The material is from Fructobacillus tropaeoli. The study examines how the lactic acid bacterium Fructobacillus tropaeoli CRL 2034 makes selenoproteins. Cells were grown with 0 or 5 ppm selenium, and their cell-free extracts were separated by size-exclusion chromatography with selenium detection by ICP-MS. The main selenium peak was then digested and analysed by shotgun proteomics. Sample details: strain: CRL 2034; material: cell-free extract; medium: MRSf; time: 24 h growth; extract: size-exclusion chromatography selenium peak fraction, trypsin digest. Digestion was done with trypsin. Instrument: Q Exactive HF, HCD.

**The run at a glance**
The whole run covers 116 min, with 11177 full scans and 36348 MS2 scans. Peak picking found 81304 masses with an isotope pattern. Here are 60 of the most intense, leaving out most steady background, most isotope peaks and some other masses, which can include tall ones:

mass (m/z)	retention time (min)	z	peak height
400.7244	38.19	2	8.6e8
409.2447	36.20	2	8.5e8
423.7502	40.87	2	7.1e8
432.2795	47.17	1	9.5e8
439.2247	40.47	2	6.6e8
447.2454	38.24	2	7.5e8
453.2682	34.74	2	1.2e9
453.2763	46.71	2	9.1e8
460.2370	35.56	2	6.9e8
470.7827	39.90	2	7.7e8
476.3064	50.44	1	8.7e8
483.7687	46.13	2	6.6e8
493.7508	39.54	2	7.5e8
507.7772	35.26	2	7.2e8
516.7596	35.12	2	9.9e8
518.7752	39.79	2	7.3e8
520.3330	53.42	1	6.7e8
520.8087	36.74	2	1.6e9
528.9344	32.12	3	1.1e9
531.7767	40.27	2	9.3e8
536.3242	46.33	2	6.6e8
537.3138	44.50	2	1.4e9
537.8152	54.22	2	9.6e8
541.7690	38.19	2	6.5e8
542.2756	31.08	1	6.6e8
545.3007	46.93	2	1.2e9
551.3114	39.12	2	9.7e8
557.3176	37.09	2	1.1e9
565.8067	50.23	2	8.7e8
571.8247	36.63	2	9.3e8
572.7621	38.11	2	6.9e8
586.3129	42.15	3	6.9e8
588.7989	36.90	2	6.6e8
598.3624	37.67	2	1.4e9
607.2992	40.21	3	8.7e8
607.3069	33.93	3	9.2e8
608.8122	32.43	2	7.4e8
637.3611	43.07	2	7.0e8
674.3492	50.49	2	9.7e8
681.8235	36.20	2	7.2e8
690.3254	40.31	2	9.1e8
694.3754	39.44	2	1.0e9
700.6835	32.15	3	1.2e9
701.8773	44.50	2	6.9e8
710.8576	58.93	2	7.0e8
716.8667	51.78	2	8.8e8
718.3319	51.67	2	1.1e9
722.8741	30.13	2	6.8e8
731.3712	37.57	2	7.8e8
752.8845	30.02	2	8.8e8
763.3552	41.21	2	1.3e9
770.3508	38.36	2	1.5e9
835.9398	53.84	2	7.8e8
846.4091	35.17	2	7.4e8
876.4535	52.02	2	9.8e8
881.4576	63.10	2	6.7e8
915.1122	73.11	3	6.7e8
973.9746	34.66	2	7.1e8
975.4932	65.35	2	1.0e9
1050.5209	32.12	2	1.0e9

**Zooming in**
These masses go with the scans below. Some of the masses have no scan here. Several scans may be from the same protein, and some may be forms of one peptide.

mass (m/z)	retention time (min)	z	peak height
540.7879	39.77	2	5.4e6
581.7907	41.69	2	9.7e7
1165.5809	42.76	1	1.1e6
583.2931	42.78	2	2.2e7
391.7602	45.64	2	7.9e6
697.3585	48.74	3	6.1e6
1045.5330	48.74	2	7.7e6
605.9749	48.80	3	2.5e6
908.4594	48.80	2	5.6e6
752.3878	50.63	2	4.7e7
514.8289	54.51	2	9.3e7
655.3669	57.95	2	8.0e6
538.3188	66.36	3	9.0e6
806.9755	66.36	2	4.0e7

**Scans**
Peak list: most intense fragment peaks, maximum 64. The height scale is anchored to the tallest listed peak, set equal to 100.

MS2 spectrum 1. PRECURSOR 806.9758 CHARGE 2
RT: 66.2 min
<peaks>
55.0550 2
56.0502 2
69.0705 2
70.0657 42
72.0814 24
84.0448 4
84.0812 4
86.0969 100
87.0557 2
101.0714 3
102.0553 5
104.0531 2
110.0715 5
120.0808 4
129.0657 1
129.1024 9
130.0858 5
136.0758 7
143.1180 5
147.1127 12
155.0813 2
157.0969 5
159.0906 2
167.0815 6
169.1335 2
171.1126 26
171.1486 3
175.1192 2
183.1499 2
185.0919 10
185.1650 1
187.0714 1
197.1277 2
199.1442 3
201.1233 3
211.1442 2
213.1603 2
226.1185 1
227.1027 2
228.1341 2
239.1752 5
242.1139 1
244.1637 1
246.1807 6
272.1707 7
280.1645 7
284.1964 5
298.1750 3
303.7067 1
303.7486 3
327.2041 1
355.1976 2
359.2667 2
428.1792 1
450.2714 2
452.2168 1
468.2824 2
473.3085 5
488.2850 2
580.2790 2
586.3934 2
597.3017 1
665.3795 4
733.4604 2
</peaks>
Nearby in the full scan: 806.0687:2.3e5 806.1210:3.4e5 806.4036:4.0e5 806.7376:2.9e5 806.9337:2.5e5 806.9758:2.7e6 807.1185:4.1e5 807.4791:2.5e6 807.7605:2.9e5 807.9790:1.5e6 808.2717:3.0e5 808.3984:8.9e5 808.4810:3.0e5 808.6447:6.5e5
Interpretation: VAIPSLGNQFINLVK
Posterior probability: 99%
Not ruled out: none
Fragment assignments: 70.07 is Imm-P, 72.08 is Imm-V, 84.04 is Imm-Q-NH3, 84.08 is Imm-K-NH3, 86.10 is Imm-L/I, 87.06 is Imm-N, 101.07 is Imm-Q, 120.08 is Imm-F, 129.10 is y1-H2O, 130.09 is y1-NH3, 143.12 is a2, 147.11 is y1, 157.10 is PS-CO internal, 167.08 is PS-H2O internal, 171.11 is b2, 183.15 is IP-CO internal, 185.09 is PS internal, 185.17 is LV-CO internal, 201.12 is SL internal, 211.14 is IP internal, 213.16 is LV internal, 228.13 is IN internal, 246.18 is y2, 280.16 is IPS-H2O internal, 284.20 is b3, 298.18 is IPS internal, 327.20 is NLV internal, 355.20 is PSLG internal, 359.27 is y3, 450.27 is b5-H2O, 468.28 is b5, 473.31 is y4, 488.29 is y8(2+), 586.39 is y5, 597.30 is PSLGNQ internal, 665.38 is y12(2+), 733.46 is y6

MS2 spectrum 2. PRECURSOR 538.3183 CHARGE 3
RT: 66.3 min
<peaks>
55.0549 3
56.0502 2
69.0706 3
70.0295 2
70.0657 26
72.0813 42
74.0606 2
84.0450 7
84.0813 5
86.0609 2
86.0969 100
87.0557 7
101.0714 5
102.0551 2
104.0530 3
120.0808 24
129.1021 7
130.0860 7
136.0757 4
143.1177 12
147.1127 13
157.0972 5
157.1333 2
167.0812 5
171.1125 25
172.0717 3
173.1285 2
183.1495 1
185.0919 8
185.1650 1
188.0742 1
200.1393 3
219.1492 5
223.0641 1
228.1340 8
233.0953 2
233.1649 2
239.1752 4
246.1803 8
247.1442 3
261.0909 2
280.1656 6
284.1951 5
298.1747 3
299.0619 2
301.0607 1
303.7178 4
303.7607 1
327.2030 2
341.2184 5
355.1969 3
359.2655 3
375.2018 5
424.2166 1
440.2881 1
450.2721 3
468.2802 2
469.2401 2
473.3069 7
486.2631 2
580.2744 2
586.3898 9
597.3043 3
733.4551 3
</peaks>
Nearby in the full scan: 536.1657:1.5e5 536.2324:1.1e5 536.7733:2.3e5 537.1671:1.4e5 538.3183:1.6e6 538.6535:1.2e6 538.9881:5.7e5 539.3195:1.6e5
The same neutral mass as scan 1, at another charge and at about the same time. The peaks in common include scan 1's b3, b5, y1, y2, y3, y4, y5 and y6.
Interpretation: VAIPSLGNQFINLVK
Posterior probability: 99%
Not ruled out: none
Fragment assignments: 70.07 is Imm-P, 72.08 is Imm-V, 74.06 is y1(2+), 84.05 is Imm-Q-NH3, 84.08 is Imm-K-NH3, 86.10 is Imm-L/I, 87.06 is Imm-N, 101.07 is Imm-Q, 120.08 is Imm-F, 129.10 is y1-H2O, 130.09 is y1-NH3, 143.12 is a2, 147.11 is y1, 157.10 is PS-CO internal, 167.08 is PS-H2O internal, 171.11 is b2, 172.07 is GN internal, 185.09 is PS internal, 200.14 is IN-CO internal, 228.13 is IN internal, 246.18 is y2, 280.17 is IPS-H2O internal, 284.20 is b3, 298.17 is IPS internal, 327.20 is NLV internal, 341.22 is INL internal, 355.20 is PSLG internal, 359.27 is y3, 375.20 is FIN internal, 440.29 is a5, 450.27 is b5-H2O, 468.28 is b5, 469.24 is PSLGN internal, 473.31 is y4, 586.39 is y5, 733.46 is y6

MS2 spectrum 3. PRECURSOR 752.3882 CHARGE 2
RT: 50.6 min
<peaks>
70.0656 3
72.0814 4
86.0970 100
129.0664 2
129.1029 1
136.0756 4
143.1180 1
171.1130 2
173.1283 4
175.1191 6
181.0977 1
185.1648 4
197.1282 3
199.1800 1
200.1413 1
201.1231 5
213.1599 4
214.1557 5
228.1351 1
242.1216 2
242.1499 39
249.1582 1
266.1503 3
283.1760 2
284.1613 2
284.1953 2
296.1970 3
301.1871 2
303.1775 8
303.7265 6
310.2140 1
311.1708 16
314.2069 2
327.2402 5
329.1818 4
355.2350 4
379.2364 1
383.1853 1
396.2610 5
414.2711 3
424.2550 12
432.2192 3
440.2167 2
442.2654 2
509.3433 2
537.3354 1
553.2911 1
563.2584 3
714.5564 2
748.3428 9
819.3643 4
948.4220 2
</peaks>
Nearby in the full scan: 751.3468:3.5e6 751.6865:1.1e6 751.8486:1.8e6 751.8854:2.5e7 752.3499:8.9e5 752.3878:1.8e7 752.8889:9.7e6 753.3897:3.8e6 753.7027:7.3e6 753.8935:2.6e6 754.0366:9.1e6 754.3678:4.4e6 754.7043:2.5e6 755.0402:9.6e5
Interpretation: AGILSIEAGQMEGAR with an M+1 precursor
Posterior probability: 99%
Not ruled out: none
Fragment assignments: 86.10 is Imm-L/I, 129.07 is b2, 143.12 is GI-CO internal, 171.11 is GI internal, 173.13 is LS-CO internal, 175.12 is y1, 201.12 is LS internal, 214.16 is a3, 242.15 is b3, 284.20 is GIL internal, 296.20 is ILS-H2O internal, 303.18 is y3, 314.21 is ILS internal, 327.24 is a4, 355.24 is b4, 414.27 is a5, 424.26 is b5-H2O, 432.22 is y4, 442.27 is b5, 537.34 is b6-H2O, 563.26 is y5, 748.34 is y7, 948.42 is y9

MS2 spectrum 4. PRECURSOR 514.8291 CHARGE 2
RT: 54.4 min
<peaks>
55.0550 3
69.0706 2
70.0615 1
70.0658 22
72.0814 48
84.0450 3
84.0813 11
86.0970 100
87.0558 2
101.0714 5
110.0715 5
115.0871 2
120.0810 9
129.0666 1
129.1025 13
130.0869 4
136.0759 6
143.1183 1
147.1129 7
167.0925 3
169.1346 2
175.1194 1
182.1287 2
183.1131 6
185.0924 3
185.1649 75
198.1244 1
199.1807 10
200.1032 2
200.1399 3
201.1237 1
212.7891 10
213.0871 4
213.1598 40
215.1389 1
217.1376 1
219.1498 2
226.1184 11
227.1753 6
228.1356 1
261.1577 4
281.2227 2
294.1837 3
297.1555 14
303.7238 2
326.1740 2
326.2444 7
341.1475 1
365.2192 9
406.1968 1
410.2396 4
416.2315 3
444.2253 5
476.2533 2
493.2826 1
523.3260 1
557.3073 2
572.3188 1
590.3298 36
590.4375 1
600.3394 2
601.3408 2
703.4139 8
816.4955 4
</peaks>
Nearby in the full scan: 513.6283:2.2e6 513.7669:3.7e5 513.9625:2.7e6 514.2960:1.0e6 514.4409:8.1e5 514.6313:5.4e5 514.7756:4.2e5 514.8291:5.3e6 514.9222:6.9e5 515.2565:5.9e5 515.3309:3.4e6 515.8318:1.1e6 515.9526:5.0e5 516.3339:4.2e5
Interpretation: VIILPQAFK
Posterior probability: 99%
Not ruled out: none
Fragment assignments: 70.07 is Imm-P, 72.08 is Imm-V, 84.05 is Imm-Q-NH3, 84.08 is Imm-K-NH3, 86.10 is Imm-L/I, 101.07 is Imm-Q, 120.08 is Imm-F, 129.10 is y1-H2O, 130.09 is y1-NH3, 147.11 is y1, 185.16 is a2, 198.12 is PQ-CO internal, 199.18 is II-CO internal, 200.10 is QA internal, 213.16 is b2, 226.12 is PQ internal, 227.18 is II internal, 294.18 is y2, 297.16 is PQA internal, 326.24 is b3, 365.22 is y3, 410.24 is LPQA internal, 444.23 is PQAF internal, 476.25 is y4-NH3, 493.28 is y4, 590.33 is y5, 703.41 is y6, 816.50 is y7

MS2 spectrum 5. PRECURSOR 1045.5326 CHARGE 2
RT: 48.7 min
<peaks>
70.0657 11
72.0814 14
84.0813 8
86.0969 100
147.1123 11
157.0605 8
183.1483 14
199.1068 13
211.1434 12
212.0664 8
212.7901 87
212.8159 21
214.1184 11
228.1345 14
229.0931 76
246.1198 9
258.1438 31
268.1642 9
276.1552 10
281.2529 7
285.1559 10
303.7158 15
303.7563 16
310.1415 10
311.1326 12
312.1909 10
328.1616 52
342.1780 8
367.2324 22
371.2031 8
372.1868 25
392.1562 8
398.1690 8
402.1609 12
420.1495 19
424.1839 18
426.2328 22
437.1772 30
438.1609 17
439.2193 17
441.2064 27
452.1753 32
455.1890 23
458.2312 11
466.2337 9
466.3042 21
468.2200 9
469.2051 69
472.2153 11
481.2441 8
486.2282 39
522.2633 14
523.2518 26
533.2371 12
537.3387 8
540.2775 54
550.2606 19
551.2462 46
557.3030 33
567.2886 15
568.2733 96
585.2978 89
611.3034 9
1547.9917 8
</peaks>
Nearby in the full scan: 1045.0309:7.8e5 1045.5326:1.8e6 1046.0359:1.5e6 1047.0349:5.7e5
Interpretation: SGINNVPIGVVAQNDATYEK with an M+1 precursor
Posterior probability: 90%
Not ruled out: none
Fragment assignments: 70.07 is Imm-P, 72.08 is Imm-V, 84.08 is Imm-K-NH3, 86.10 is Imm-L/I, 147.11 is y1, 258.14 is b3, 268.16 is PIG internal, 276.16 is y2, 285.16 is GIN internal, 328.16 is NNV internal, 342.18 is INN internal, 367.23 is VPIG internal, 372.19 is b4, 402.16 is NDAT internal, 439.22 is y3, 458.23 is a5, 466.30 is PIGVV internal, 468.22 is b5-H2O, 469.21 is b5-NH3, 486.23 is b5, 537.34 is PIGVVA internal, 557.30 is a6, 567.29 is b6-H2O, 568.27 is b6-NH3, 585.30 is b6, 611.30 is y5

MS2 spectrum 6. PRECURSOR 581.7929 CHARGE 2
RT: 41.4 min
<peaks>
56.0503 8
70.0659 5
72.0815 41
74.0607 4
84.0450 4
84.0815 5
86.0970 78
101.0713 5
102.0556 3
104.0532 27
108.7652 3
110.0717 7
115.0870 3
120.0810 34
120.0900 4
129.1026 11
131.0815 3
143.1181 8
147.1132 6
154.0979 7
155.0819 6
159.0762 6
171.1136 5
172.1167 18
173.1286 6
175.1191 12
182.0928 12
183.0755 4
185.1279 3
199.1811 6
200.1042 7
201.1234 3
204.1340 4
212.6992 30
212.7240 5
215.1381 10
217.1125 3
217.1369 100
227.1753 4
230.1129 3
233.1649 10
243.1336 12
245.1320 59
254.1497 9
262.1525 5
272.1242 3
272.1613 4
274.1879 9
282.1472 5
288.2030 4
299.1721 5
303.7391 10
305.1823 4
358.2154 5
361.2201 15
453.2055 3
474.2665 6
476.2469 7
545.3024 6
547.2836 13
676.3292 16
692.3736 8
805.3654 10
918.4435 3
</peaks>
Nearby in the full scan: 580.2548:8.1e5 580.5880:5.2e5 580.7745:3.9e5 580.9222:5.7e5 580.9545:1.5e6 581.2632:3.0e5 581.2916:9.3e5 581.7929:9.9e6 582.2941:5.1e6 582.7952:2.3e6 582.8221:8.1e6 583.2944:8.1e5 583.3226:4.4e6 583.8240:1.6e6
Interpretation: MLIEEADVSR
Posterior probability: 99%
Not ruled out: none
Fragment assignments: 72.08 is Imm-V, 84.05 is Imm-E-H2O, 86.10 is Imm-L/I, 102.06 is Imm-E, 104.05 is Imm-M, 175.12 is y1, 199.18 is LI-CO internal, 215.14 is IE-CO internal, 217.14 is a2, 227.18 is LI internal, 243.13 is IE internal, 245.13 is b2, 262.15 is y2, 358.22 is b3, 361.22 is y3, 476.25 is y4, 547.28 is y5, 676.33 is y6, 805.37 is y7, 918.44 is y8
Probable co-eluting peptide: QAVGDFAAEVR [z=2] - 200.10 is b2, 274.19 is y2, 299.17 is b3, 474.27 is y4, 545.30 is y5, 692.37 is y6

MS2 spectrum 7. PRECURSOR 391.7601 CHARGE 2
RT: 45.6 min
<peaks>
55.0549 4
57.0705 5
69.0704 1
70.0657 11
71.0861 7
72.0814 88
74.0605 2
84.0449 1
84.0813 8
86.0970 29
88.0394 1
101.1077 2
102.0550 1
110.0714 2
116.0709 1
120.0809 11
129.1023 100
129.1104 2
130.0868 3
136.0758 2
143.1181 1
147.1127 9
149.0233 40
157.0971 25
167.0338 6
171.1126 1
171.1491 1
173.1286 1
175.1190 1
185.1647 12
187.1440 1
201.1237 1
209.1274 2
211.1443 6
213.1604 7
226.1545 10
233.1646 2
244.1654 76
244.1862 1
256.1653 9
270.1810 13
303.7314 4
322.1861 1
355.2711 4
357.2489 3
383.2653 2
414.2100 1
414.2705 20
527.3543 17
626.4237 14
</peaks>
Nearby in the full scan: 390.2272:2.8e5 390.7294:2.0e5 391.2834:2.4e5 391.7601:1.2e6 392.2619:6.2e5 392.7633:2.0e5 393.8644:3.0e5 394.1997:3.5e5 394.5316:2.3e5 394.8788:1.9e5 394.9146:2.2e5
Interpretation: GVVLGLPK
Posterior probability: 99%
Not ruled out: none
Fragment assignments: 70.07 is Imm-P, 72.08 is Imm-V, 84.08 is Imm-K-NH3, 86.10 is Imm-L/I, 101.11 is Imm-K, 129.10 is a2, 130.09 is y1-NH3, 143.12 is LG-CO internal, 147.11 is y1, 157.10 is b2, 171.11 is LG internal, 185.16 is VL-CO internal, 211.14 is LP internal, 213.16 is VL internal, 226.15 is y2-H2O, 244.17 is y2, 256.17 is b3, 270.18 is VLG internal, 357.25 is y3, 383.27 is VLGL internal, 414.27 is y4, 527.35 is y5, 626.42 is y6

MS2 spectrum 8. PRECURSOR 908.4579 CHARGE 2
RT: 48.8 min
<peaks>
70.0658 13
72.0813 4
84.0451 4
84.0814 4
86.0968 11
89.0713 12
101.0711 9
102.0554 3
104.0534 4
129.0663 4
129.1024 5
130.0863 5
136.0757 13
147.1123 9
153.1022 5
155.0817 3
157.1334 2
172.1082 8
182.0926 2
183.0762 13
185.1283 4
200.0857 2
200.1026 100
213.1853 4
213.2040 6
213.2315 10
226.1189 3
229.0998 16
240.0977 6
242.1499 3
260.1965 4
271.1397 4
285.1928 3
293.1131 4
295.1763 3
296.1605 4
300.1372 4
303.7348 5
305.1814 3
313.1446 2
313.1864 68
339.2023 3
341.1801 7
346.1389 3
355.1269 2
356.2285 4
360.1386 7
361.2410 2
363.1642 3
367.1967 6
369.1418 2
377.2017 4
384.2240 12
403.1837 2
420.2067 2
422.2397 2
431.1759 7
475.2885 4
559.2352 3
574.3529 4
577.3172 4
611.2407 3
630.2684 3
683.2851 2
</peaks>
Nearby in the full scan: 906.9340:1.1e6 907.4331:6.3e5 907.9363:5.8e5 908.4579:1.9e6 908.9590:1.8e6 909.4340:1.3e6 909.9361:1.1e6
Interpretation: AQLAPMMAQANDVNTLK
Posterior probability: 99%
Not ruled out: none
Fragment assignments: 70.07 is Imm-P, 72.08 is Imm-V, 84.05 is Imm-Q-NH3, 84.08 is Imm-K-NH3, 86.10 is Imm-L/I, 101.07 is Imm-Q, 104.05 is Imm-M, 129.10 is y1-H2O, 130.09 is y1-NH3, 147.11 is y1, 157.13 is LA-CO internal, 172.11 is a2, 182.09 is b2-H2O, 183.08 is b2-NH3, 185.13 is LA internal, 200.10 is b2, 229.10 is PM internal, 242.15 is QL internal, 260.20 is y2, 271.14 is AQA internal, 285.19 is a3, 295.18 is b3-H2O, 296.16 is b3-NH3, 300.14 is APM internal, 313.19 is b3, 356.23 is a4, 360.14 is PMM internal, 361.24 is y3, 367.20 is b4-NH3, 384.22 is b4, 431.18 is APMM internal, 475.29 is y4, 559.24 is PMMAQ internal, 574.35 is y5, 630.27 is PMMAQA internal

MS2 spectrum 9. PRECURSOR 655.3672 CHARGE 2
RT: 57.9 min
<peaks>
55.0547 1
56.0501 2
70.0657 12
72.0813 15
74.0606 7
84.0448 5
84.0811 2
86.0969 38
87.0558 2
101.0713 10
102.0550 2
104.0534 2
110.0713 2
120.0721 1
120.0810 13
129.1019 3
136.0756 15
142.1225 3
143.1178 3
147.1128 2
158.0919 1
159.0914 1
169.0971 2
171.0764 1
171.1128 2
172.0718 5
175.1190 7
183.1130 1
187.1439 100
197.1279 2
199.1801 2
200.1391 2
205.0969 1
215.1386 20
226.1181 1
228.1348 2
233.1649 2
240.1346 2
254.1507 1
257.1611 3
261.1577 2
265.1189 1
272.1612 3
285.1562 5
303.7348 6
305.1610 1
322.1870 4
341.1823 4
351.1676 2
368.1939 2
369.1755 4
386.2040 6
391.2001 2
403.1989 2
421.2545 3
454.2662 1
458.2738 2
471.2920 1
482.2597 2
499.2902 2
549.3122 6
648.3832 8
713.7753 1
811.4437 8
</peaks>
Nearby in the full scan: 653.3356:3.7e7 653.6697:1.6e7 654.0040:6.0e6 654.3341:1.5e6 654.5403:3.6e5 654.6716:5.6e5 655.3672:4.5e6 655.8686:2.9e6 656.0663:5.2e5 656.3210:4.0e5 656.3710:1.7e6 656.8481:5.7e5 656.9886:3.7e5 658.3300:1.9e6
Interpretation: TIGNIYVQVFR
Posterior probability: 99%
Not ruled out: none
Fragment assignments: 72.08 is Imm-V, 74.06 is a1, 84.04 is Imm-Q-NH3, 86.10 is Imm-L/I, 87.06 is Imm-N, 101.07 is Imm-Q, 120.08 is Imm-F, 136.08 is Imm-Y, 143.12 is IG-CO internal, 158.09 is y1-NH3, 171.11 is IG internal, 172.07 is GN internal, 175.12 is y1, 187.14 is a2, 197.13 is b2-H2O, 200.14 is NI-CO internal, 215.14 is b2, 228.13 is NI internal, 254.15 is b3-H2O, 272.16 is b3, 285.16 is IGN internal, 305.16 is y2-NH3, 322.19 is y2, 368.19 is b4-H2O, 369.18 is b4-NH3, 386.20 is b4, 391.20 is NIY internal, 421.25 is y3, 471.29 is a5, 482.26 is b5-NH3, 499.29 is b5, 549.31 is y4, 648.38 is y5, 811.44 is y6

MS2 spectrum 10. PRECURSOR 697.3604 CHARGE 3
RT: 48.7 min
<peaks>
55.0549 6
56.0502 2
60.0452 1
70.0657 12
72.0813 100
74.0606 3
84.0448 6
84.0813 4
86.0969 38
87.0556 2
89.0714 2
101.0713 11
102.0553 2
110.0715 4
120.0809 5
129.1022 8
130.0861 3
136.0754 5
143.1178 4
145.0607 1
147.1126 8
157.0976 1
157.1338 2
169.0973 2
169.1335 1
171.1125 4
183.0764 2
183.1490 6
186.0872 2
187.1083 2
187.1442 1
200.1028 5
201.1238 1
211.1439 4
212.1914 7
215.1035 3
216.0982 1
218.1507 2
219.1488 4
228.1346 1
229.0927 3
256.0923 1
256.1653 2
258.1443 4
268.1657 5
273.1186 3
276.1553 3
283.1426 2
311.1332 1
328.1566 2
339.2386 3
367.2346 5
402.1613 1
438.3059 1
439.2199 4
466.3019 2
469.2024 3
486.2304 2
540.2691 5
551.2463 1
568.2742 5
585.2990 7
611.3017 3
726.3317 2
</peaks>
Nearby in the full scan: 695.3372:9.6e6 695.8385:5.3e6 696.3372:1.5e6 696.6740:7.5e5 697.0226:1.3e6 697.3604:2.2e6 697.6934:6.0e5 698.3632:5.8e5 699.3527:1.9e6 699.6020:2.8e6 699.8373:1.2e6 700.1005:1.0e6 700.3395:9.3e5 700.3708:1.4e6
Interpretation: SGINNVPIGVVAQNDATYEK with an M+1 precursor
Posterior probability: 98%
Not ruled out: none
Fragment assignments: 60.05 is a1, 70.07 is Imm-P, 72.08 is Imm-V, 74.06 is y1(2+), 84.04 is Imm-E-H2O, 84.08 is Imm-K-NH3, 86.10 is Imm-L/I, 87.06 is Imm-N, 101.07 is Imm-Q, 102.06 is Imm-E, 129.10 is y1-H2O, 130.09 is y1-NH3, 136.08 is Imm-Y, 143.12 is GI-CO internal, 145.06 is b2, 147.11 is y1, 157.10 is GV internal, 171.11 is GI internal, 183.15 is PI-CO internal, 200.10 is AQ internal, 211.14 is PI internal, 228.13 is IN internal, 229.09 is NN internal, 256.17 is GVV internal, 258.14 is b3, 268.17 is PIG internal, 276.16 is y2, 367.23 is VPIG internal, 402.16 is NDAT internal, 439.22 is y3, 466.30 is PIGVV internal, 469.20 is b5-NH3, 486.23 is b5, 540.27 is y4, 568.27 is b6-NH3, 585.30 is b6, 611.30 is y5, 726.33 is y6

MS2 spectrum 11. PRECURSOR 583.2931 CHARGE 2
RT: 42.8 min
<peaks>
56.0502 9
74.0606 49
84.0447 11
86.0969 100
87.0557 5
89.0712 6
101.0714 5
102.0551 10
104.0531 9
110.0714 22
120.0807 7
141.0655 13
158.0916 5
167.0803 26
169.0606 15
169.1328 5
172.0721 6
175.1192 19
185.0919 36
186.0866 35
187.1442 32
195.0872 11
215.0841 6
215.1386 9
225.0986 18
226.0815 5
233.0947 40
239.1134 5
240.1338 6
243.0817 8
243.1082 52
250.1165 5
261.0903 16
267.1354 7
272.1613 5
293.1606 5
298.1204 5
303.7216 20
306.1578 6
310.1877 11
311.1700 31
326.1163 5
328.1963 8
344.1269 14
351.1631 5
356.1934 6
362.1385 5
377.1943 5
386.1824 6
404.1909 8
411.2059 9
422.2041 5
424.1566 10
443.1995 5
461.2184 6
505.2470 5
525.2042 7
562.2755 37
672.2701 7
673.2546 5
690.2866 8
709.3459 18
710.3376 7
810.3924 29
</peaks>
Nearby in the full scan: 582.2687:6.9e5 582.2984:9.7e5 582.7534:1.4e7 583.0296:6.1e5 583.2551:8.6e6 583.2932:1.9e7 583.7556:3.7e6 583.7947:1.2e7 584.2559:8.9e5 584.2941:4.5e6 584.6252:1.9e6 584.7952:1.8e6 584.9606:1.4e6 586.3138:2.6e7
Interpretation: ANGLTFGQAMR
Posterior probability: 99%
Not ruled out: none
Fragment assignments: 74.06 is Imm-T, 84.04 is Imm-Q-NH3, 86.10 is Imm-L/I, 87.06 is Imm-N, 101.07 is Imm-Q, 104.05 is Imm-M, 120.08 is Imm-F, 158.09 is a2, 169.06 is b2-NH3, 172.07 is NG internal, 175.12 is y1, 186.09 is b2, 187.14 is LT-CO internal, 215.14 is LT internal, 225.10 is b3-H2O, 226.08 is b3-NH3, 243.11 is b3, 272.16 is GLT internal, 306.16 is y2, 328.20 is a4, 356.19 is b4, 377.19 is y3, 404.19 is FGQA internal, 505.25 is y4, 562.28 is y5, 709.35 is y6, 810.39 is y7

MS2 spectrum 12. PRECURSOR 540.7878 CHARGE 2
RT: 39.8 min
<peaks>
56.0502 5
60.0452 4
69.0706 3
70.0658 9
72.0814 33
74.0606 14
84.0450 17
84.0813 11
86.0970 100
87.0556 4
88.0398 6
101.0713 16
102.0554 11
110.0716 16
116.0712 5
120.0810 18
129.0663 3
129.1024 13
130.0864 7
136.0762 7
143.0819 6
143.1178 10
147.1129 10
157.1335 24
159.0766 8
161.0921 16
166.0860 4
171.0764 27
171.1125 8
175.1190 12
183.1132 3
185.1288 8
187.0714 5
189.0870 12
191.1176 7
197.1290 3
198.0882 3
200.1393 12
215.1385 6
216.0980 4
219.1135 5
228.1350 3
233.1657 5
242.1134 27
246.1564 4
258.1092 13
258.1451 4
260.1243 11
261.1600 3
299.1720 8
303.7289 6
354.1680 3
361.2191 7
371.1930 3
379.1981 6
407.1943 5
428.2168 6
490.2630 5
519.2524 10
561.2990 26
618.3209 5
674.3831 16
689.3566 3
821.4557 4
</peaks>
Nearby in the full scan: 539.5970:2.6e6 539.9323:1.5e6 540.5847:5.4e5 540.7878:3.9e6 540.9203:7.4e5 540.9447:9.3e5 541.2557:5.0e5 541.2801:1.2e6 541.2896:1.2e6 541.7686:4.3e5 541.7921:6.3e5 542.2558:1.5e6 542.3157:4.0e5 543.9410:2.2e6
Interpretation: TSAFIAESVR
Posterior probability: 99%
Not ruled out: none
Fragment assignments: 60.05 is Imm-S, 72.08 is Imm-V, 74.06 is a1, 84.05 is Imm-E-H2O, 86.10 is Imm-L/I, 102.06 is Imm-E, 120.08 is Imm-F, 157.13 is IA-CO internal, 159.08 is SA internal, 161.09 is a2, 171.08 is b2-H2O, 175.12 is y1, 185.13 is IA internal, 189.09 is b2, 191.12 is AF-CO internal, 219.11 is AF internal, 233.17 is FI-CO internal, 242.11 is b3-H2O, 260.12 is b3, 261.16 is FI internal, 361.22 is y3, 379.20 is a4, 407.19 is b4, 490.26 is y4, 561.30 is y5, 674.38 is y6, 821.46 is y7

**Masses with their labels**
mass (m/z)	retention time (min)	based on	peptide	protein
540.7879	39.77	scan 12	TSAFIAESVR	ABC-type amino acid transport system, permease component (A0A3F3GZP0)
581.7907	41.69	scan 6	MLIEEADVSR	Putative pre-16S rRNA nuclease (A0ABM9MZ36)
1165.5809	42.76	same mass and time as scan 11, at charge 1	ANGLTFGQAMR	ABC-type amino acid transport system, permease component (A0A3F3GZP0)
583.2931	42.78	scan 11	ANGLTFGQAMR	ABC-type amino acid transport system, permease component (A0A3F3GZP0)
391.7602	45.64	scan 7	GVVLGLPK	Putative pre-16S rRNA nuclease (A0ABM9MZ36)
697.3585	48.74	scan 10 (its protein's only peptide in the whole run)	SGINNVPIGVVAQNDATYEK with an M+1 precursor	Phage infection protein (PIP) family (YhgE) (A0A3F3H0K9) (rests on one peptide)
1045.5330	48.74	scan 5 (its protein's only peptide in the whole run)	SGINNVPIGVVAQNDATYEK with an M+1 precursor	Phage infection protein (PIP) family (YhgE) (A0A3F3H0K9) (rests on one peptide)
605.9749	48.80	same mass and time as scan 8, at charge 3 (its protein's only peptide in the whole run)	AQLAPMMAQANDVNTLK	Phage infection protein (PIP) family (YhgE) (A0A3F3H0K9) (rests on one peptide)
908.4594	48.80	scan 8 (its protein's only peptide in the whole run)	AQLAPMMAQANDVNTLK	Phage infection protein (PIP) family (YhgE) (A0A3F3H0K9) (rests on one peptide)
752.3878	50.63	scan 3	AGILSIEAGQMEGAR with an M+1 precursor	ABC-type amino acid transport system, permease component (A0A3F3GZP0)
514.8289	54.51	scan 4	VIILPQAFK	ABC-type amino acid transport system, permease component (A0A3F3GZP0)
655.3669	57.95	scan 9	TIGNIYVQVFR	ABC-type amino acid transport system, permease component (A0A3F3GZP0)
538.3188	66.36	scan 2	VAIPSLGNQFINLVK	ABC-type amino acid transport system, permease component (A0A3F3GZP0)
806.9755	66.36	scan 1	VAIPSLGNQFINLVK	ABC-type amino acid transport system, permease component (A0A3F3GZP0)

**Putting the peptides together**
- Scans 1, 2, 3, 4, 9, 11 and 12: 6 peptides of ABC-type amino acid transport system, permease component (FTRO_0041750, A0A3F3GZP0). These scans cover residues 49-59 and 94-153 of its 213 residues.
- Scans 5, 8 and 10: 2 peptides of Phage infection protein (PIP) family (YhgE) (FTRO_0060720, A0A3F3H0K9). These scans cover residues 33-52 and 127-143 of its 352 residues.
- Scans 6 and 7: 2 peptides of Putative pre-16S rRNA nuclease (R53137_KAKDMLNK_01265, A0ABM9MZ36). These scans cover residues 56-63 and 106-115 of its 143 residues.